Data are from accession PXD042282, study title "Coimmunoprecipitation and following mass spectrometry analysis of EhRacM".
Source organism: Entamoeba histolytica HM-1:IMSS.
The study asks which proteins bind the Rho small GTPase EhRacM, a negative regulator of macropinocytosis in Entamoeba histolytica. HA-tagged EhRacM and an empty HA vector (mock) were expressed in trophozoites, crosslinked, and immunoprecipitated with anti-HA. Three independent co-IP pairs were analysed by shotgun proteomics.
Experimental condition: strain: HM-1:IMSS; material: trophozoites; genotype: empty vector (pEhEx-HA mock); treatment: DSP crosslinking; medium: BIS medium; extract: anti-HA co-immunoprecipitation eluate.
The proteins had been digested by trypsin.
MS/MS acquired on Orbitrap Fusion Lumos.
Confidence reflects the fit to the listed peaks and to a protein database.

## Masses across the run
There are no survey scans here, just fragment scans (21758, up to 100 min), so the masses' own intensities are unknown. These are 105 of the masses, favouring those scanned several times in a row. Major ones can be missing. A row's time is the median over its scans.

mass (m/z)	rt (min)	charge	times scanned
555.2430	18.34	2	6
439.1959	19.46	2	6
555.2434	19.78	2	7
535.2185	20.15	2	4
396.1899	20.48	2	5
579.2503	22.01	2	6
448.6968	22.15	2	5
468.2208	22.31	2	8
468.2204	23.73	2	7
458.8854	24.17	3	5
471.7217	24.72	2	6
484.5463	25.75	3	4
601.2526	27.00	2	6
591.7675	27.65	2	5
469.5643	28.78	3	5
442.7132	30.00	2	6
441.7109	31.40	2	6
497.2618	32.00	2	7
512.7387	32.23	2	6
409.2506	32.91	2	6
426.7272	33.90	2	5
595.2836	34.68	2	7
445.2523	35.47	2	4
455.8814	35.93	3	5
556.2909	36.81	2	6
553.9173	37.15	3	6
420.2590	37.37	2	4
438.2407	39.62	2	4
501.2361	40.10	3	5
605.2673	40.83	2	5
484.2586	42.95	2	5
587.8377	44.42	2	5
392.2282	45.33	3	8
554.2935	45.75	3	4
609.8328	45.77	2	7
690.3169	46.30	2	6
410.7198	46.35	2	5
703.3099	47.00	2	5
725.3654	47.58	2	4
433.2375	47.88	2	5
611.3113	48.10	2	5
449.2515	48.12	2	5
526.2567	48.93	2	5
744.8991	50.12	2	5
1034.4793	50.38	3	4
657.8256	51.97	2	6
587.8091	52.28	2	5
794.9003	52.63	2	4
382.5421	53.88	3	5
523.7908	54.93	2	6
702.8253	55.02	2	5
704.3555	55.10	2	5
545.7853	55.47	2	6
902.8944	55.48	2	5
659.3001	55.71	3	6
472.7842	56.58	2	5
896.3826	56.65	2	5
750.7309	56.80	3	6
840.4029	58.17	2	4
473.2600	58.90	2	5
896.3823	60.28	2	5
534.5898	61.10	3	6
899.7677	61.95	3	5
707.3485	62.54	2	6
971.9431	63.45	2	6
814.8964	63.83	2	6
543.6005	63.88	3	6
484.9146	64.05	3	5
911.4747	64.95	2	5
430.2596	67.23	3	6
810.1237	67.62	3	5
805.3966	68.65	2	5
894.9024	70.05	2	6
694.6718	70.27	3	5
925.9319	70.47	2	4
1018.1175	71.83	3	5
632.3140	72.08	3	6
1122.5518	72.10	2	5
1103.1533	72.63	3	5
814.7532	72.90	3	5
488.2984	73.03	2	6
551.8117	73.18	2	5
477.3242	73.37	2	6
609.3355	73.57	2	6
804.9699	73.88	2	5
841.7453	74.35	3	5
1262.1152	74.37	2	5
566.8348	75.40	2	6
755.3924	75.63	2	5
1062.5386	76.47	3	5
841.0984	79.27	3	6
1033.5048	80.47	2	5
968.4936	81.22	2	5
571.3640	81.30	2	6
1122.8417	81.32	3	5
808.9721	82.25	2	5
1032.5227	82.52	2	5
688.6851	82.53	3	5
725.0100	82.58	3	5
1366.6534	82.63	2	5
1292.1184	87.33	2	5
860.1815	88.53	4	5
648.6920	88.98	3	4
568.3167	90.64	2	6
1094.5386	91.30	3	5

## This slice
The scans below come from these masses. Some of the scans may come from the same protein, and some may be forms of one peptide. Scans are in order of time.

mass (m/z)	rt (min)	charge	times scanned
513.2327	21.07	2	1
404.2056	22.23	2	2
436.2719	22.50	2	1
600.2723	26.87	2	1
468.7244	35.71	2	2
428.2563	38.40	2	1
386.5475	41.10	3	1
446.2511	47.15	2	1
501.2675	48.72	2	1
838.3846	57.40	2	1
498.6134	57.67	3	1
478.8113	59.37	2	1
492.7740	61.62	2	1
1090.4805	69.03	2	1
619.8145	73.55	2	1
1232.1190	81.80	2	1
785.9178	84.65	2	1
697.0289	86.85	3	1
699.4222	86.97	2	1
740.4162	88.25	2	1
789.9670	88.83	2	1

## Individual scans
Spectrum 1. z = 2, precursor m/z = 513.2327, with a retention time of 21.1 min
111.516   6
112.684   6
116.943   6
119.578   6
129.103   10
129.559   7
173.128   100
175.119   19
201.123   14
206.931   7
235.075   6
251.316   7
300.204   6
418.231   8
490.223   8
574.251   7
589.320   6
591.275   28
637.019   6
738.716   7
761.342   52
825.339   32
Peptide: SISM(ox)TEADR - 99%
Protein: DC2 protein (EHI_096150, C4LWC8)
Fragment ions: [(175.119, "y1"), (490.223, "y4"), (591.275, "y5"), (825.339, "y7"), (201.123, "b2"), (574.251, "y5-NH3"), (761.342, "y7-CH4SO"), (173.128, "a2"), (235.075, "internal SM(ox)")]

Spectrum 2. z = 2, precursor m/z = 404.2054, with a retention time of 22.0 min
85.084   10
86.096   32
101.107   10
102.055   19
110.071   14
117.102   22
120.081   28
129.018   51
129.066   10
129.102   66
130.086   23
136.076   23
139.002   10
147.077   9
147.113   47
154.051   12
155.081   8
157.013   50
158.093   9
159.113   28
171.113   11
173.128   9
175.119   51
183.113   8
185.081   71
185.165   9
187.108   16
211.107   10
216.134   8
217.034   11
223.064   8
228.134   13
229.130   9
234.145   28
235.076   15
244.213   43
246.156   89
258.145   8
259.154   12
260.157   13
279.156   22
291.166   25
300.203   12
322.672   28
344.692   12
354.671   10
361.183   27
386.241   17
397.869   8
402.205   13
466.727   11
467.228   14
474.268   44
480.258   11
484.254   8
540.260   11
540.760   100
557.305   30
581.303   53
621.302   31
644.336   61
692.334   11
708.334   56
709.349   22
Peptide: VSM(ox)IDAR - 99%
Protein: Uncharacterized protein (EHI_148240, C4LSZ4)
Fragment ions: [(175.119, "y1"), (246.156, "y2"), (361.183, "y3"), (474.268, "y4"), (621.302, "y5"), (708.334, "y6"), (354.671, "y6²⁺"), (187.108, "b2"), (158.093, "y1-NH3"), (229.130, "y2-NH3"), (557.305, "y5-CH4SO"), (644.336, "y6-CH4SO"), (322.672, "y6-CH4SO²⁺"), (159.113, "a2"), (86.096, "imm L/I")]

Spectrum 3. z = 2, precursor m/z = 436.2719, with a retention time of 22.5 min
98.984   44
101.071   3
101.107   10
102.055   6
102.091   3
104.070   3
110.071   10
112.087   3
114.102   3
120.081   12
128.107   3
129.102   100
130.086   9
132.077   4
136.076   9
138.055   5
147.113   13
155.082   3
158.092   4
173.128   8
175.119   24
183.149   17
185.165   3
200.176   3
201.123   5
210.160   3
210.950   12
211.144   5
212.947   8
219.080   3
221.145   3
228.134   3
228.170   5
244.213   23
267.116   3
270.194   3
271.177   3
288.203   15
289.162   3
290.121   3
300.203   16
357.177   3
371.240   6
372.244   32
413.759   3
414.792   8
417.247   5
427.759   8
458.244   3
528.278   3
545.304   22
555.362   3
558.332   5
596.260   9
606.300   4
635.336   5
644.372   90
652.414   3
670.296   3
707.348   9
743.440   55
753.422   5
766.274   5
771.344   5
Peptide: KVVQELR - 99%
Protein: Uncharacterized protein (EHI_148240, C4LSZ4)
Fragment ions: [(175.119, "y1"), (288.203, "y2"), (417.247, "y3"), (545.304, "y4"), (644.372, "y5"), (743.440, "y6"), (228.170, "b2"), (158.092, "y1-NH3"), (270.194, "y2-H2O"), (271.177, "y2-NH3"), (528.278, "y4-NH3"), (210.160, "b2-H2O"), (211.144, "b2-NH3"), (101.107, "a1"), (200.176, "a2"), (427.759, "prec-NH3²⁺"), (357.177, "internal VQE"), (101.071, "imm Q"), (102.055, "imm E"), (112.087, "imm R-NH3")]

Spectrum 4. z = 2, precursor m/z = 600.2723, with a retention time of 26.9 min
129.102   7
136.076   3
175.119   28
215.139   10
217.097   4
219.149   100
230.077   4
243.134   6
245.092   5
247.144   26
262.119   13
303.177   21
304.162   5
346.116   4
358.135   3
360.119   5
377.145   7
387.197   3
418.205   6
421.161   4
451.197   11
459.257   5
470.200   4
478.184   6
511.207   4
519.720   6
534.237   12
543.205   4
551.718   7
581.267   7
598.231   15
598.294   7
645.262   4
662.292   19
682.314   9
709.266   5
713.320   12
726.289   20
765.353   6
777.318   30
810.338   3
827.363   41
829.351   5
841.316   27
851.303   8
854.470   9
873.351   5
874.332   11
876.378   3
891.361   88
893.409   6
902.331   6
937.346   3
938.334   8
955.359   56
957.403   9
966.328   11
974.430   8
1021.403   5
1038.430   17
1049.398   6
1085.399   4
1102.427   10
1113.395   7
Peptide: LEQM(ox)TYDQR - 90%
Protein: Putative rRNA methyltransferase (EHI_088070, C4M6R5)
Fragment ions: [(175.119, "y1"), (303.177, "y2"), (418.205, "y3"), (581.267, "y4"), (682.314, "y5"), (829.351, "y6"), (957.403, "y7"), (243.134, "b2"), (765.353, "y6-CH4SO"), (893.409, "y7-CH4SO"), (470.200, "y7-H2O²⁺"), (215.139, "a2"), (136.076, "imm Y")]
Another precursor seems to contribute: VFNDQM(ox)M(ox)ER, charge 2, m/z 601.25; its peaks: b2 247.144, y2 304.162, y3 451.197, y4 598.231, y5 726.289, y6 841.316, y7 955.359, y8 1102.427

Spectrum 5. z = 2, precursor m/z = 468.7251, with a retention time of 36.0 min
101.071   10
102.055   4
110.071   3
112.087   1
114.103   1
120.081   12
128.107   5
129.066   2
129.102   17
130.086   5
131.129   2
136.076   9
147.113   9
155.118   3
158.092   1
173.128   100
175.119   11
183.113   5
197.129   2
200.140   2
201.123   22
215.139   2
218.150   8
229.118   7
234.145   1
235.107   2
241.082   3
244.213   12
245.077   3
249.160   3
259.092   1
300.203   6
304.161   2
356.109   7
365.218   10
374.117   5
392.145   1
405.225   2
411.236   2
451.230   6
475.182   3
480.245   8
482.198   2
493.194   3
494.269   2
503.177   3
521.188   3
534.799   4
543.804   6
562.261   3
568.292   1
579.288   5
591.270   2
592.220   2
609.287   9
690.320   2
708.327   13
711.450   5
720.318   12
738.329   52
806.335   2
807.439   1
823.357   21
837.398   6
Peptide: LDEQFER - 99%
Protein: Putative rRNA methyltransferase (EHI_088070, C4M6R5)
Fragment ions: [(175.119, "y1"), (304.161, "y2"), (451.230, "y3"), (579.288, "y4"), (708.327, "y5"), (823.357, "y6"), (229.118, "b2"), (158.092, "y1-NH3"), (562.261, "y4-NH3"), (690.320, "y5-H2O"), (806.335, "y6-NH3"), (201.123, "a2"), (101.071, "imm Q"), (102.055, "imm E"), (112.087, "imm R-NH3"), (120.081, "imm F")]

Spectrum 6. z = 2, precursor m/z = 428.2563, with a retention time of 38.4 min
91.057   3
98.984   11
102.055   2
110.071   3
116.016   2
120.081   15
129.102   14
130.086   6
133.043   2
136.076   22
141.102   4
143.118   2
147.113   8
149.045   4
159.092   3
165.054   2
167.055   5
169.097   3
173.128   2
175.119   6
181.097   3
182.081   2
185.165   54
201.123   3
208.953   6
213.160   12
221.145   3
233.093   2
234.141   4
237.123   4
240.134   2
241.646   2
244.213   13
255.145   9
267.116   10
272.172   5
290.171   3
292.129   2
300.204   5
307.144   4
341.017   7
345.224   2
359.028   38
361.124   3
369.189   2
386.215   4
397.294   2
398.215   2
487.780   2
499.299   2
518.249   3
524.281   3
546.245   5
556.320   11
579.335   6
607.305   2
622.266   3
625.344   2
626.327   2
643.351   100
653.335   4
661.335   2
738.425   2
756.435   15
Peptide: VLSGLNPR - 99%
Protein: Uncharacterized protein (EHI_148240, C4LSZ4)
Fragment ions: [(175.119, "y1"), (272.172, "y2"), (386.215, "y3"), (499.299, "y4"), (556.320, "y5"), (643.351, "y6"), (756.435, "y7"), (213.160, "b2"), (255.145, "y2-NH3"), (369.189, "y3-NH3"), (625.344, "y6-H2O"), (626.327, "y6-NH3"), (738.425, "y7-H2O"), (185.165, "a2"), (173.128, "internal LS-CO"), (201.123, "internal LS")]

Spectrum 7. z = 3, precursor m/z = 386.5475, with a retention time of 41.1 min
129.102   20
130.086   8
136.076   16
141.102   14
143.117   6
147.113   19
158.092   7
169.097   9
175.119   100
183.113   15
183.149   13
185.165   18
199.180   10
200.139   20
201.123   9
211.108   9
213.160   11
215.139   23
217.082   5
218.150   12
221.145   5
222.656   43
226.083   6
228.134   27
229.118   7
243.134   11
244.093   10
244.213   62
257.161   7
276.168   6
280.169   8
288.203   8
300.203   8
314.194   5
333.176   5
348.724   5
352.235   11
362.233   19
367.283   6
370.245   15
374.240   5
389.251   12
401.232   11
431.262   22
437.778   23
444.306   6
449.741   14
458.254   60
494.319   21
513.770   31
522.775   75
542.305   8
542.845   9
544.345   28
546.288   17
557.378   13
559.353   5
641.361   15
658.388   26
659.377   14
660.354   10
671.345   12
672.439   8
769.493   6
Peptide: IENLEDIRR - 99%
Protein: Uncharacterized protein (EHI_148240, C4LSZ4)
Fragment ions: [(175.119, "y1"), (444.306, "y3"), (222.656, "y3²⁺"), (280.169, "y4²⁺"), (401.232, "y6²⁺"), (458.254, "y7²⁺"), (522.775, "y8²⁺"), (243.134, "b2"), (158.092, "y1-NH3"), (314.194, "y2-NH3"), (542.305, "y4-NH3"), (671.345, "y5-NH3"), (449.741, "y7-NH3²⁺"), (513.770, "y8-H2O²⁺"), (215.139, "a2")]

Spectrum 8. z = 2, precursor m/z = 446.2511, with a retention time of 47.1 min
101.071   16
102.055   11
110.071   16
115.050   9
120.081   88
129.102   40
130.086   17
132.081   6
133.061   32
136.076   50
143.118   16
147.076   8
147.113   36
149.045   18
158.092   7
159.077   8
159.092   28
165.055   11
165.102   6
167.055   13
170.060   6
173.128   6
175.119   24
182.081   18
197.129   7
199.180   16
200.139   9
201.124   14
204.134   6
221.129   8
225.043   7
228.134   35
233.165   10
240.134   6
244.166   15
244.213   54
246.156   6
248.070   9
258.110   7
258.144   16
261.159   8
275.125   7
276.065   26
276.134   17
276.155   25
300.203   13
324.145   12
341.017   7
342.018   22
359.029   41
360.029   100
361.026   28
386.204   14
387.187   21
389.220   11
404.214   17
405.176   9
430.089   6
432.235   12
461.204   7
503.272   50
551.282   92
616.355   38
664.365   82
Peptide: GGIIFQEK - 98%
Protein: Vacuolar sorting protein 26, putative (EHI_127180, C4LWZ1)
Fragment ions: [(147.113, "y1"), (276.155, "y2"), (404.214, "y3"), (551.282, "y4"), (664.365, "y5"), (115.050, "b2"), (228.134, "b3"), (129.102, "y1-H2O"), (130.086, "y1-NH3"), (258.144, "y2-H2O"), (386.204, "y3-H2O"), (387.187, "y3-NH3"), (200.139, "a3"), (389.220, "internal IFQ"), (405.176, "internal FQE"), (101.071, "imm Q"), (102.055, "imm E"), (120.081, "imm F")]

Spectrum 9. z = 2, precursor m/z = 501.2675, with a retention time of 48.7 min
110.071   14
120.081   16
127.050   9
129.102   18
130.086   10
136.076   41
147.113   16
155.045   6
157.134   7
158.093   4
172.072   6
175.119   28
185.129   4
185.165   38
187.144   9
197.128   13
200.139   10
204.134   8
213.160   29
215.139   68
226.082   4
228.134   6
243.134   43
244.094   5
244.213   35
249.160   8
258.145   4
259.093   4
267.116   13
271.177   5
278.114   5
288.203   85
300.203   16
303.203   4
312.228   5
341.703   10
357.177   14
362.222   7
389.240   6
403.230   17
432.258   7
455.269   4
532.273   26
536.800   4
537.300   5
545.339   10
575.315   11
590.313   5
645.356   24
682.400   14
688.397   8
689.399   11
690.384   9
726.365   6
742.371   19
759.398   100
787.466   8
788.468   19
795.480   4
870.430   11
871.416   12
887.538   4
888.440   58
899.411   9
Compared with scan 7, the neutral mass is about 156.10 Da lighter. The peaks in common include that scan's b2 and y1. Shifted by that mass: scan 7's y3 to 288.203 (y2 here).
Peptide: IENLEDIR - 99%
Protein: Uncharacterized protein (EHI_148240, C4LSZ4)
Fragment ions: [(175.119, "y1"), (288.203, "y2"), (403.230, "y3"), (532.273, "y4"), (645.356, "y5"), (759.398, "y6"), (888.440, "y7"), (243.134, "b2"), (357.177, "b3"), (158.093, "y1-NH3"), (271.177, "y2-NH3"), (742.371, "y6-NH3"), (870.430, "y7-H2O"), (871.416, "y7-NH3"), (215.139, "a2"), (200.139, "internal NL-CO"), (226.082, "internal EN-H2O"), (228.134, "internal NL"), (244.094, "internal EN")]
Another precursor seems to contribute: IVVLGSGAVGK, charge 2, m/z 500.31; its peaks: y1 147.113, y2 204.134, b2 213.160, y3 303.203, b3 312.228, y7 575.315, y8 688.397, y9 787.466

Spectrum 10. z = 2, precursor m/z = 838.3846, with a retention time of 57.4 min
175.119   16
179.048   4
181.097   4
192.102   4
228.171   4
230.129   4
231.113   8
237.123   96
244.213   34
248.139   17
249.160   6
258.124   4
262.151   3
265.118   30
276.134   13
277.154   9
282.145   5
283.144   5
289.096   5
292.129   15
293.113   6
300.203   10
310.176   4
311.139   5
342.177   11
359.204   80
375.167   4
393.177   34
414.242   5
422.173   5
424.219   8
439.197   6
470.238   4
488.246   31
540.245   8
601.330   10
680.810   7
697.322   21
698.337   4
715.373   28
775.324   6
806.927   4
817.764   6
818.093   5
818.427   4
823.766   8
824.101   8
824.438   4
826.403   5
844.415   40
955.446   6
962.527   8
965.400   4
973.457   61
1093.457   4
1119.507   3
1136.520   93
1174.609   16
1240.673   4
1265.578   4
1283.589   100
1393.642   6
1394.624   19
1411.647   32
Peptide: TYQFYEENIEPSR - 99%
Protein: Vacuolar sorting protein 26, putative (EHI_127180, C4LWZ1)
Fragment ions: [(175.119, "y1"), (262.151, "y2"), (359.204, "y3"), (488.246, "y4"), (601.330, "y5"), (715.373, "y6"), (844.415, "y7"), (973.457, "y8"), (1136.520, "y9"), (1283.589, "y10"), (1411.647, "y11"), (265.118, "b2"), (393.177, "b3"), (540.245, "b4"), (342.177, "y3-NH3"), (470.238, "y4-H2O"), (826.403, "y7-H2O"), (955.446, "y8-H2O"), (1265.578, "y10-H2O"), (1393.642, "y11-H2O"), (1394.624, "y11-NH3"), (697.322, "y11-H2O²⁺"), (375.167, "b3-H2O"), (237.123, "a2"), (248.139, "internal QF-CO"), (276.134, "internal QF"), (283.144, "internal FY-CO"), (292.129, "internal YQ"), (293.113, "internal YE"), (311.139, "internal FY"), (439.197, "internal YQF")]

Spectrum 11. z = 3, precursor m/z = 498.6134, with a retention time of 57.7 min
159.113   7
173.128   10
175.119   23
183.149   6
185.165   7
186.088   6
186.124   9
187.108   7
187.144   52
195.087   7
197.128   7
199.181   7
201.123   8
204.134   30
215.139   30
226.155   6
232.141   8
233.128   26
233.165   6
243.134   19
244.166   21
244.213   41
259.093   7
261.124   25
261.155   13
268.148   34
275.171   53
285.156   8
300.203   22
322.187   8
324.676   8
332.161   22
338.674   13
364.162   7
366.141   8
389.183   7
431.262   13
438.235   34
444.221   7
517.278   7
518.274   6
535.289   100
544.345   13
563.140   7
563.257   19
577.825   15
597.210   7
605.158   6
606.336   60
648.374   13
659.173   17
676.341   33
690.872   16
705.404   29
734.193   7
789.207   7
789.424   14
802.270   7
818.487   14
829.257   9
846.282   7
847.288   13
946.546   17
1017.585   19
Peptide: IPEHAQIVANVFR - 99%
Protein: J domain-containing protein (EHI_188910, C4M2V8)
Fragment ions: [(175.119, "y1"), (322.187, "y2"), (606.336, "y5"), (705.404, "y6"), (818.487, "y7"), (946.546, "y8"), (1017.585, "y9"), (577.825, "y10²⁺"), (690.872, "y12²⁺"), (676.341, "b6"), (338.674, "b6²⁺"), (789.424, "b7"), (518.274, "y4-NH3"), (183.149, "a2"), (285.156, "internal VAN"), (364.162, "internal PEH"), (563.257, "internal PEHAQ")]

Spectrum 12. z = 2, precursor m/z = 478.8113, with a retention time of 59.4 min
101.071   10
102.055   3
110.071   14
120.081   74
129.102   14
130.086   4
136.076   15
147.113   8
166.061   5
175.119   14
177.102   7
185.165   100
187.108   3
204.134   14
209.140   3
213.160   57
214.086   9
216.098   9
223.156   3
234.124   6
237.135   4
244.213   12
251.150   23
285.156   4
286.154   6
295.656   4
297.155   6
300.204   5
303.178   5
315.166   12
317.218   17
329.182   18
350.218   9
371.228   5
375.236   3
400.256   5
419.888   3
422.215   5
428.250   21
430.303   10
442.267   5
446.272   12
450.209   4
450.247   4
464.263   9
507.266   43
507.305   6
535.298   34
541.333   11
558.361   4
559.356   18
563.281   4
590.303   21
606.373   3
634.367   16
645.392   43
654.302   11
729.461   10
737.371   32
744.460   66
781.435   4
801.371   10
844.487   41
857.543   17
Peptide: VLVSQLIGK - 99%
Protein: J domain-containing protein (EHI_188910, C4M2V8)
Fragment ions: [(147.113, "y1"), (204.134, "y2"), (317.218, "y3"), (430.303, "y4"), (558.361, "y5"), (645.392, "y6"), (744.460, "y7"), (857.543, "y8"), (213.160, "b2"), (129.102, "y1-H2O"), (130.086, "y1-NH3"), (187.108, "y2-NH3"), (541.333, "y5-NH3"), (185.165, "a2"), (297.155, "internal VSQ-H2O"), (315.166, "internal VSQ"), (329.182, "internal SQL"), (428.250, "internal LVSQ"), (442.267, "internal SQLI"), (101.071, "imm Q")]
Another precursor seems to contribute: LHVNAVFM(ox)GFQR, charge 3, m/z 478.92; its peaks: y1 175.119, b2 251.150, y2 303.178, b3 350.218, y3 450.247, b4 464.263, y4 507.266, b5 535.298, b6 634.367, y5 654.302, b7 781.435, y6 801.371

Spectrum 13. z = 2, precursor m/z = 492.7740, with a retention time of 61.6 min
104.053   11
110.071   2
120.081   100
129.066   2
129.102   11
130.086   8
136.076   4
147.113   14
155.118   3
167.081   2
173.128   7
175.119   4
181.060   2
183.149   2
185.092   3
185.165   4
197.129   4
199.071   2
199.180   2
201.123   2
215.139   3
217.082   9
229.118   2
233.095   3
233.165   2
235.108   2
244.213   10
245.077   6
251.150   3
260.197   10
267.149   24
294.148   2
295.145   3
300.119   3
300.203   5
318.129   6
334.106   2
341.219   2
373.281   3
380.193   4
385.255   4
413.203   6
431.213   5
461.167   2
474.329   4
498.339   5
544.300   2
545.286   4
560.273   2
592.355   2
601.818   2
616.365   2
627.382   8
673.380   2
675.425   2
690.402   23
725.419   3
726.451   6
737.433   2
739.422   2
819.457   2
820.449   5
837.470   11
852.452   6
Peptide: FFSETLIK - 99%
Protein: Vacuolar sorting protein 26, putative (EHI_127180, C4LWZ1)
Fragment ions: [(147.113, "y1"), (260.197, "y2"), (373.281, "y3"), (474.329, "y4"), (690.402, "y6"), (837.470, "y7"), (295.145, "b2"), (129.102, "y1-H2O"), (130.086, "y1-NH3"), (673.380, "y6-NH3"), (819.457, "y7-H2O"), (820.449, "y7-NH3"), (267.149, "a2"), (197.129, "internal TL-H2O"), (199.071, "internal SE-H2O"), (215.139, "internal TL"), (217.082, "internal SE"), (235.108, "internal FS"), (300.119, "internal SET-H2O"), (318.129, "internal SET"), (431.213, "internal SETL"), (120.081, "imm F")]

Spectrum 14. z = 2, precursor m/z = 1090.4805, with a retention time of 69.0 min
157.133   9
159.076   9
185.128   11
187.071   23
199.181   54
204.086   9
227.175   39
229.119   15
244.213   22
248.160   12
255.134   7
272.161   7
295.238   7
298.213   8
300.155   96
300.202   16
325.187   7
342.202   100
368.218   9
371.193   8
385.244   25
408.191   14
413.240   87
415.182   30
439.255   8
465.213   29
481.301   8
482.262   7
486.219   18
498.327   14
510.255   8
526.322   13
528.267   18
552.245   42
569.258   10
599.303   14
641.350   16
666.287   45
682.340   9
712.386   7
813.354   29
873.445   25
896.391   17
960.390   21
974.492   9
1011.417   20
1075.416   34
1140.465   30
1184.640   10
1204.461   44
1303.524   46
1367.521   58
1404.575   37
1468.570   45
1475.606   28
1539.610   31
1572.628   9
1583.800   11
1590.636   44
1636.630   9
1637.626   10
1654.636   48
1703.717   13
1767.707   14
Peptide: LLDALDATYEDM(ox)FNSGC(cam)TK - 99%
Protein: Uncharacterized protein (EHI_148240, C4LSZ4)
Fragment ions: [(248.160, "y2"), (408.191, "y3"), (465.213, "y4"), (552.245, "y5"), (666.287, "y6"), (813.354, "y7"), (960.390, "y8"), (1075.416, "y9"), (1204.461, "y10"), (1367.521, "y11"), (1468.570, "y12"), (1539.610, "y13"), (1654.636, "y14"), (1767.707, "y15"), (227.175, "b2"), (342.202, "b3"), (413.240, "b4"), (526.322, "b5"), (641.350, "b6"), (712.386, "b7"), (896.391, "y8-CH4SO"), (1011.417, "y9-CH4SO"), (1140.465, "y10-CH4SO"), (1303.524, "y11-CH4SO"), (1404.575, "y12-CH4SO"), (1475.606, "y13-CH4SO"), (1590.636, "y14-CH4SO"), (1636.630, "y14-H2O"), (1703.717, "y15-CH4SO"), (199.181, "a2"), (385.244, "a4"), (498.327, "a5"), (157.133, "internal AL-CO"), (159.076, "internal DA-CO"), (185.128, "internal AL"), (187.071, "internal DA"), (229.119, "internal LD"), (300.155, "internal LDA"), (371.193, "internal ALDA"), (415.182, "internal DALD"), (1637.626, "y14-H2O 13C")]

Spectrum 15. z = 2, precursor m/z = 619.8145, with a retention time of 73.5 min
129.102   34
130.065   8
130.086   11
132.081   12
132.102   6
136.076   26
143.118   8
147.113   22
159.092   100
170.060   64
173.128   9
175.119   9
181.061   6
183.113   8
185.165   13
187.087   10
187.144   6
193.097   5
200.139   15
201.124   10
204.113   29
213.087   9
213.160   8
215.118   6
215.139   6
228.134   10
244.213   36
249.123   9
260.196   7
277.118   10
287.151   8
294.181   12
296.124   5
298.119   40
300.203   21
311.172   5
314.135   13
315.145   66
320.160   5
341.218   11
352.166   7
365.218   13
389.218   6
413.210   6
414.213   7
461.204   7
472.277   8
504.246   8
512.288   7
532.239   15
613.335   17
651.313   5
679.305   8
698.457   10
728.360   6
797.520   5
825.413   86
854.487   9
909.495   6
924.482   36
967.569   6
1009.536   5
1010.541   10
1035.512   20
Peptide: WQVPDTFAFK - 99%
Protein: J domain-containing protein (EHI_188910, C4M2V8)
Fragment ions: [(147.113, "y1"), (294.181, "y2"), (365.218, "y3"), (512.288, "y4"), (613.335, "y5"), (728.360, "y6"), (825.413, "y7"), (413.210, "y7²⁺"), (924.482, "y8"), (315.145, "b2"), (414.213, "b3"), (129.102, "y1-H2O"), (130.086, "y1-NH3"), (1035.512, "y9-NH3"), (298.119, "b2-NH3"), (287.151, "a2"), (200.139, "internal QV-CO"), (213.087, "internal PD"), (228.134, "internal QV"), (249.123, "internal TF"), (296.124, "internal PDT-H2O"), (314.135, "internal PDT"), (320.160, "internal TFA"), (461.204, "internal PDTF"), (532.239, "internal PDTFA"), (679.305, "internal PDTFAF"), (159.092, "imm W")]

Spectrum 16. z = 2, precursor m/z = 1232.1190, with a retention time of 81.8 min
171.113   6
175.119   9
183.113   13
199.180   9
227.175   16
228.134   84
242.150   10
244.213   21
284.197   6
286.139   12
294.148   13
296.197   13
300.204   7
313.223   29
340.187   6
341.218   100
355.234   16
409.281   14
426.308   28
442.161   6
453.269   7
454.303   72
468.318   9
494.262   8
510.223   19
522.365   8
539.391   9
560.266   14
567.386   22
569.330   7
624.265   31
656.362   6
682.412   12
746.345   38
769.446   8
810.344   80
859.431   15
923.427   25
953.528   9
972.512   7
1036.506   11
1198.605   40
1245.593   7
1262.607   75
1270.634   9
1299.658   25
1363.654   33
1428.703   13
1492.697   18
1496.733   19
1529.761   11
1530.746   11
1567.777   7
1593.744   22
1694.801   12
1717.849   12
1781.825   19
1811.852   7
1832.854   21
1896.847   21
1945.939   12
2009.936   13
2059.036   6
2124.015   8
Peptide: GAVILLDSTTETPELIWNSEM(ox)K - 99%
Protein: J domain-containing protein (EHI_188910, C4M2V8)
Fragment ions: [(294.148, "y2"), (510.223, "y4"), (624.265, "y5"), (810.344, "y6"), (923.427, "y7"), (1036.506, "y8"), (1262.607, "y10"), (1363.654, "y11"), (1492.697, "y12"), (1593.744, "y13"), (1694.801, "y14"), (1781.825, "y15"), (1896.847, "y16"), (2009.936, "y17"), (228.134, "b3"), (341.218, "b4"), (454.303, "b5"), (567.386, "b6"), (682.412, "b7"), (769.446, "b8"), (560.266, "y5-CH4SO"), (746.345, "y6-CH4SO"), (859.431, "y7-CH4SO"), (972.512, "y8-CH4SO"), (1198.605, "y10-CH4SO"), (1299.658, "y11-CH4SO"), (1428.703, "y12-CH4SO"), (1832.854, "y16-CH4SO"), (1945.939, "y17-CH4SO"), (953.528, "b10-H2O"), (313.223, "a4"), (426.308, "a5"), (539.391, "a6"), (171.113, "internal AV"), (199.180, "internal IL-CO"), (227.175, "internal IL"), (284.197, "internal AVI"), (340.187, "internal PEL"), (453.269, "internal PELI")]

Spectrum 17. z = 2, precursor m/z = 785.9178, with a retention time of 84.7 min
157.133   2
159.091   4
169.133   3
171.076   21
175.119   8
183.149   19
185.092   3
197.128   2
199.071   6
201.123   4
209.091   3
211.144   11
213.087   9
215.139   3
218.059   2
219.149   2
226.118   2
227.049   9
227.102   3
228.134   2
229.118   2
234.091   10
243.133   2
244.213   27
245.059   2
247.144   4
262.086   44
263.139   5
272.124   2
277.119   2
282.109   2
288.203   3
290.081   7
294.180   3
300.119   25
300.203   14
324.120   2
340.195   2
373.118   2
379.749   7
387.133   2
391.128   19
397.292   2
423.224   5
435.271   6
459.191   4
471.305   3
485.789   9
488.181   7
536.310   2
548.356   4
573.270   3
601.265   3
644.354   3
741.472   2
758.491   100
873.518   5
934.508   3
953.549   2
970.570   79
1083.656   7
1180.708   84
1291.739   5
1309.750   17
Peptide: TC(cam)EPLPDPIIFLR - 99%
Protein: J domain-containing protein (EHI_188910, C4M2V8)
Fragment ions: [(175.119, "y1"), (288.203, "y2"), (435.271, "y3"), (548.356, "y4"), (758.491, "y6"), (379.749, "y6²⁺"), (873.518, "y7"), (970.570, "y8"), (485.789, "y8²⁺"), (1083.656, "y9"), (1180.708, "y10"), (1309.750, "y11"), (262.086, "b2"), (391.128, "b3"), (488.181, "b4"), (601.265, "b5"), (741.472, "y6-NH3"), (953.549, "y8-NH3"), (1291.739, "y11-H2O"), (373.118, "b3-H2O"), (234.091, "a2"), (573.270, "a5"), (183.149, "internal PL-CO"), (185.092, "internal PD-CO"), (209.091, "internal EP-H2O"), (211.144, "internal PL"), (213.087, "internal PD"), (227.102, "internal EP"), (290.081, "internal C(cam)E"), (387.133, "internal C(cam)EP"), (423.224, "internal PLPD"), (536.310, "internal PDPII")]

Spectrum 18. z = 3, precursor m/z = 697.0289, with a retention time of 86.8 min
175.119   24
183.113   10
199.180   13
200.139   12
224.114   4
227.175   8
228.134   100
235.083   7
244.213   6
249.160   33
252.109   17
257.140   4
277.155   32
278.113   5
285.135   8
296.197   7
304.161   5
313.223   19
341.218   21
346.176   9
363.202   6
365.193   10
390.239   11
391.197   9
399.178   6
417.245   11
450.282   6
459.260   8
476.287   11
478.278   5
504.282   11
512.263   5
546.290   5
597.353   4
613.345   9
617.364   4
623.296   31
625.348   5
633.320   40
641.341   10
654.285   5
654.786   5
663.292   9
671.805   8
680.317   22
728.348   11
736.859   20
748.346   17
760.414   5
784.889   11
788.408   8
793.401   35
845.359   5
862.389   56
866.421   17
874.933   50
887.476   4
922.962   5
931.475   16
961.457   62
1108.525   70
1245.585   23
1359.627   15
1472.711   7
Peptide: GGLLYLLNHFVNDSELER - 99%
Protein: J domain-containing protein (EHI_188910, C4M2V8)
Fragment ions: [(175.119, "y1"), (304.161, "y2"), (417.245, "y3"), (546.290, "y4"), (633.320, "y5"), (748.346, "y6"), (862.389, "y7"), (961.457, "y8"), (1108.525, "y9"), (1245.585, "y10"), (623.296, "y10²⁺"), (1359.627, "y11"), (680.317, "y11²⁺"), (1472.711, "y12"), (736.859, "y12²⁺"), (793.401, "y13²⁺"), (874.933, "y14²⁺"), (931.475, "y15²⁺"), (228.134, "b3"), (341.218, "b4"), (504.282, "b5"), (617.364, "b6"), (845.359, "y7-NH3"), (671.805, "y11-NH3²⁺"), (728.348, "y12-NH3²⁺"), (784.889, "y13-NH3²⁺"), (866.421, "y14-NH3²⁺"), (922.962, "y15-NH3²⁺"), (200.139, "a3"), (313.223, "a4"), (476.287, "a5"), (199.180, "internal LL-CO"), (224.114, "internal NH-CO"), (227.175, "internal LL"), (249.160, "internal LY-CO"), (252.109, "internal NH"), (257.140, "internal HF-CO"), (277.155, "internal LY"), (285.135, "internal HF"), (365.193, "internal LNH"), (390.239, "internal LLY"), (399.178, "internal NHF"), (478.278, "internal LLNH"), (512.263, "internal LNHF")]

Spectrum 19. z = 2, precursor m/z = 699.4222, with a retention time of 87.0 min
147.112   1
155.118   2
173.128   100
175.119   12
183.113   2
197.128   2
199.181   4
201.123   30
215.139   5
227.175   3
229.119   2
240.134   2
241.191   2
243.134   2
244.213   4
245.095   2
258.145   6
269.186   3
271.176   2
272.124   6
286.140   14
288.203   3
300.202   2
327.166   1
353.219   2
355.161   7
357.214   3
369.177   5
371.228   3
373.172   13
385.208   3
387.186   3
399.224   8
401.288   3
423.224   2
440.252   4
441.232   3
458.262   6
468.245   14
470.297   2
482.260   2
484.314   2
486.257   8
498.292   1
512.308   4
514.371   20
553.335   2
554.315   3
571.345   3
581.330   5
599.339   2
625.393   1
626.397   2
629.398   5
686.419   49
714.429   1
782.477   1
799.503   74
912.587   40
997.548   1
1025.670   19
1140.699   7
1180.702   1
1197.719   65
Peptide: TVGDLILGDIILR - 99%
Protein: Vacuolar sorting protein 26, putative (EHI_127180, C4LWZ1)
Fragment ions: [(175.119, "y1"), (288.203, "y2"), (401.288, "y3"), (514.371, "y4"), (629.398, "y5"), (686.419, "y6"), (799.503, "y7"), (912.587, "y8"), (1025.670, "y9"), (1140.699, "y10"), (1197.719, "y11"), (201.123, "b2"), (258.145, "b3"), (373.172, "b4"), (486.257, "b5"), (599.339, "b6"), (997.548, "b10"), (271.176, "y2-NH3"), (782.477, "y7-NH3"), (1180.702, "y11-NH3"), (183.113, "b2-H2O"), (240.134, "b3-H2O"), (355.161, "b4-H2O"), (468.245, "b5-H2O"), (581.330, "b6-H2O"), (173.128, "a2"), (458.262, "a5"), (571.345, "a6"), (199.181, "internal LI-CO"), (227.175, "internal LI"), (229.119, "internal DL"), (272.124, "internal VGD"), (286.140, "internal GDL"), (385.208, "internal VGDL"), (399.224, "internal GDLI")]

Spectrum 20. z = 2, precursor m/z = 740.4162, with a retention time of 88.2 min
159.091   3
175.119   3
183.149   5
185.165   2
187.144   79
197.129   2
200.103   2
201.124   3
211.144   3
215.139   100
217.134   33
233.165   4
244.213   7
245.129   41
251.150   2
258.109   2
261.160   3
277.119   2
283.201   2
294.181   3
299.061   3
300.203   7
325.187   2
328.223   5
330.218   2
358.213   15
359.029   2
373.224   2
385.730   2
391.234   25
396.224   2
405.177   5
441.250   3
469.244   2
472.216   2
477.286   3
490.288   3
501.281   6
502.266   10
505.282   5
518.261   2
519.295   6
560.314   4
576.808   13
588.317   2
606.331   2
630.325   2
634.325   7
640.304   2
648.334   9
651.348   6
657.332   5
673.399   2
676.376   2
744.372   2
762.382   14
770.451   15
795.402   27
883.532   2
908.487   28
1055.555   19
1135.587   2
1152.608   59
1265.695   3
Peptide: TLIPFIFEQPFK - 99%
Protein: Vacuolar sorting protein 26, putative (EHI_127180, C4LWZ1)
Fragment ions: [(294.181, "y2"), (391.234, "y3"), (519.295, "y4"), (648.334, "y5"), (795.402, "y6"), (908.487, "y7"), (1055.555, "y8"), (1152.608, "y9"), (576.808, "y9²⁺"), (1265.695, "y10"), (215.139, "b2"), (328.223, "b3"), (373.224, "y3-H2O"), (501.281, "y4-H2O"), (502.266, "y4-NH3"), (630.325, "y5-H2O"), (1135.587, "y9-NH3"), (197.129, "b2-H2O"), (187.144, "a2"), (183.149, "internal IP-CO"), (211.144, "internal IP"), (217.134, "internal PF-CO"), (233.165, "internal FI-CO"), (245.129, "internal PF"), (258.109, "internal EQ"), (261.160, "internal FI"), (277.119, "internal FE"), (358.213, "internal IPF"), (405.177, "internal FEQ"), (505.282, "internal PFIF"), (518.261, "internal IFEQ"), (634.325, "internal PFIFE"), (762.382, "internal PFIFEQ")]

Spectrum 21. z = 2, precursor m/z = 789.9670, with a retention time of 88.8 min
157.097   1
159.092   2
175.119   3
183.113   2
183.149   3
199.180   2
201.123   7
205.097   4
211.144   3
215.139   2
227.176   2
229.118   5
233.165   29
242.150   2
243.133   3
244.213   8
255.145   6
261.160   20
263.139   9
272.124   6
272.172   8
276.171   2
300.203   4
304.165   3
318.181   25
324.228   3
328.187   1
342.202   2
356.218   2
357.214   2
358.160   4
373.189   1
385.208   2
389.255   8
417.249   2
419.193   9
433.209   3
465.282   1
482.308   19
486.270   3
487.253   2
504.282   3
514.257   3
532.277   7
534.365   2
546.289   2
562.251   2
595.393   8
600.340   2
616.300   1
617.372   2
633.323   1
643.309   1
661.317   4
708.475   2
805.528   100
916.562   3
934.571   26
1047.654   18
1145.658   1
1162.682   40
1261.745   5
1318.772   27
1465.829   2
Peptide: IFGVDLEPILPIPR - 99%
Protein: Putative rRNA methyltransferase (EHI_088070, C4M6R5)
Fragment ions: [(175.119, "y1"), (272.172, "y2"), (482.308, "y4"), (595.393, "y5"), (708.475, "y6"), (805.528, "y7"), (934.571, "y8"), (1047.654, "y9"), (1162.682, "y10"), (1261.745, "y11"), (1318.772, "y12"), (1465.829, "y13"), (261.160, "b2"), (318.181, "b3"), (417.249, "b4"), (532.277, "b5"), (255.145, "y2-NH3"), (465.282, "y4-NH3"), (916.562, "y8-H2O"), (1145.658, "y10-NH3"), (233.165, "a2"), (389.255, "a4"), (504.282, "a5"), (157.097, "internal GV"), (183.149, "internal PI-CO"), (199.180, "internal IL-CO"), (201.123, "internal DL-CO"), (205.097, "internal FG"), (211.144, "internal PI"), (215.139, "internal LE-CO"), (227.176, "internal IL"), (229.118, "internal DL"), (243.133, "internal LE"), (272.124, "internal GVD"), (304.165, "internal FGV"), (324.228, "internal PIL"), (328.187, "internal VDL"), (358.160, "internal DLE"), (385.208, "internal GVDL"), (419.193, "internal FGVD"), (534.365, "internal PILPI")]

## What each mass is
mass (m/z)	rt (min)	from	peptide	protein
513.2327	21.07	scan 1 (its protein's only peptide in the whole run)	SISM(ox)TEADR	DC2 protein (C4LWC8) (rests on one peptide)
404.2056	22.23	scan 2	VSM(ox)IDAR	Uncharacterized protein (C4LSZ4)
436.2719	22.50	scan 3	KVVQELR	Uncharacterized protein (C4LSZ4)
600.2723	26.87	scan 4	LEQM(ox)TYDQR	Putative rRNA methyltransferase (C4M6R5)
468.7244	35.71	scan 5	LDEQFER	Putative rRNA methyltransferase (C4M6R5)
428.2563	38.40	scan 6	VLSGLNPR	Uncharacterized protein (C4LSZ4)
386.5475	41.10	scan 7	IENLEDIRR	Uncharacterized protein (C4LSZ4)
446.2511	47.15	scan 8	GGIIFQEK	Vacuolar sorting protein 26, putative (C4LWZ1)
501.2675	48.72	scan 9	IENLEDIR	Uncharacterized protein (C4LSZ4)
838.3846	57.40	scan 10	TYQFYEENIEPSR	Vacuolar sorting protein 26, putative (C4LWZ1)
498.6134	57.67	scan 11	IPEHAQIVANVFR	J domain-containing protein (C4M2V8)
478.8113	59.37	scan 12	VLVSQLIGK	J domain-containing protein (C4M2V8)
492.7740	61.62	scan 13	FFSETLIK	Vacuolar sorting protein 26, putative (C4LWZ1)
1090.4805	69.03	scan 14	LLDALDATYEDM(ox)FNSGC(cam)TK	Uncharacterized protein (C4LSZ4)
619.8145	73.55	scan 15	WQVPDTFAFK	J domain-containing protein (C4M2V8)
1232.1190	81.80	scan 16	GAVILLDSTTETPELIWNSEM(ox)K	J domain-containing protein (C4M2V8)
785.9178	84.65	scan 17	TC(cam)EPLPDPIIFLR	J domain-containing protein (C4M2V8)
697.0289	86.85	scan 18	GGLLYLLNHFVNDSELER	J domain-containing protein (C4M2V8)
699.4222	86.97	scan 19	TVGDLILGDIILR	Vacuolar sorting protein 26, putative (C4LWZ1)
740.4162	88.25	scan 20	TLIPFIFEQPFK	Vacuolar sorting protein 26, putative (C4LWZ1)
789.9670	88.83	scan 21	IFGVDLEPILPIPR	Putative rRNA methyltransferase (C4M6R5)

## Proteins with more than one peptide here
- Scans 2, 3, 6, 7, 9 and 14: 6 peptides of Uncharacterized protein (EHI_148240, C4LSZ4). These scans cover residues 33-48, 50-68, 75-81 and 101-108 of its 128 residues.
- Scans 4, 5 and 21: 3 peptides of Putative rRNA methyltransferase (EHI_088070, C4M6R5). These scans cover residues 72-85 and 447-462 of its 829 residues.
- Scans 8, 10, 13, 19 and 20: 5 peptides of Vacuolar sorting protein 26, putative (EHI_127180, C4LWZ1). These scans cover residues 54-86, 158-170 and 256-263 of its 310 residues.
- Scans 11, 12, 15, 16, 17 and 18: 6 peptides of J domain-containing protein (EHI_188910, C4M2V8). These scans cover residues 1594-1606, 1726-1743, 1745-1753, 1786-1807, 1833-1842 and 1969-1981 of its 2111 residues.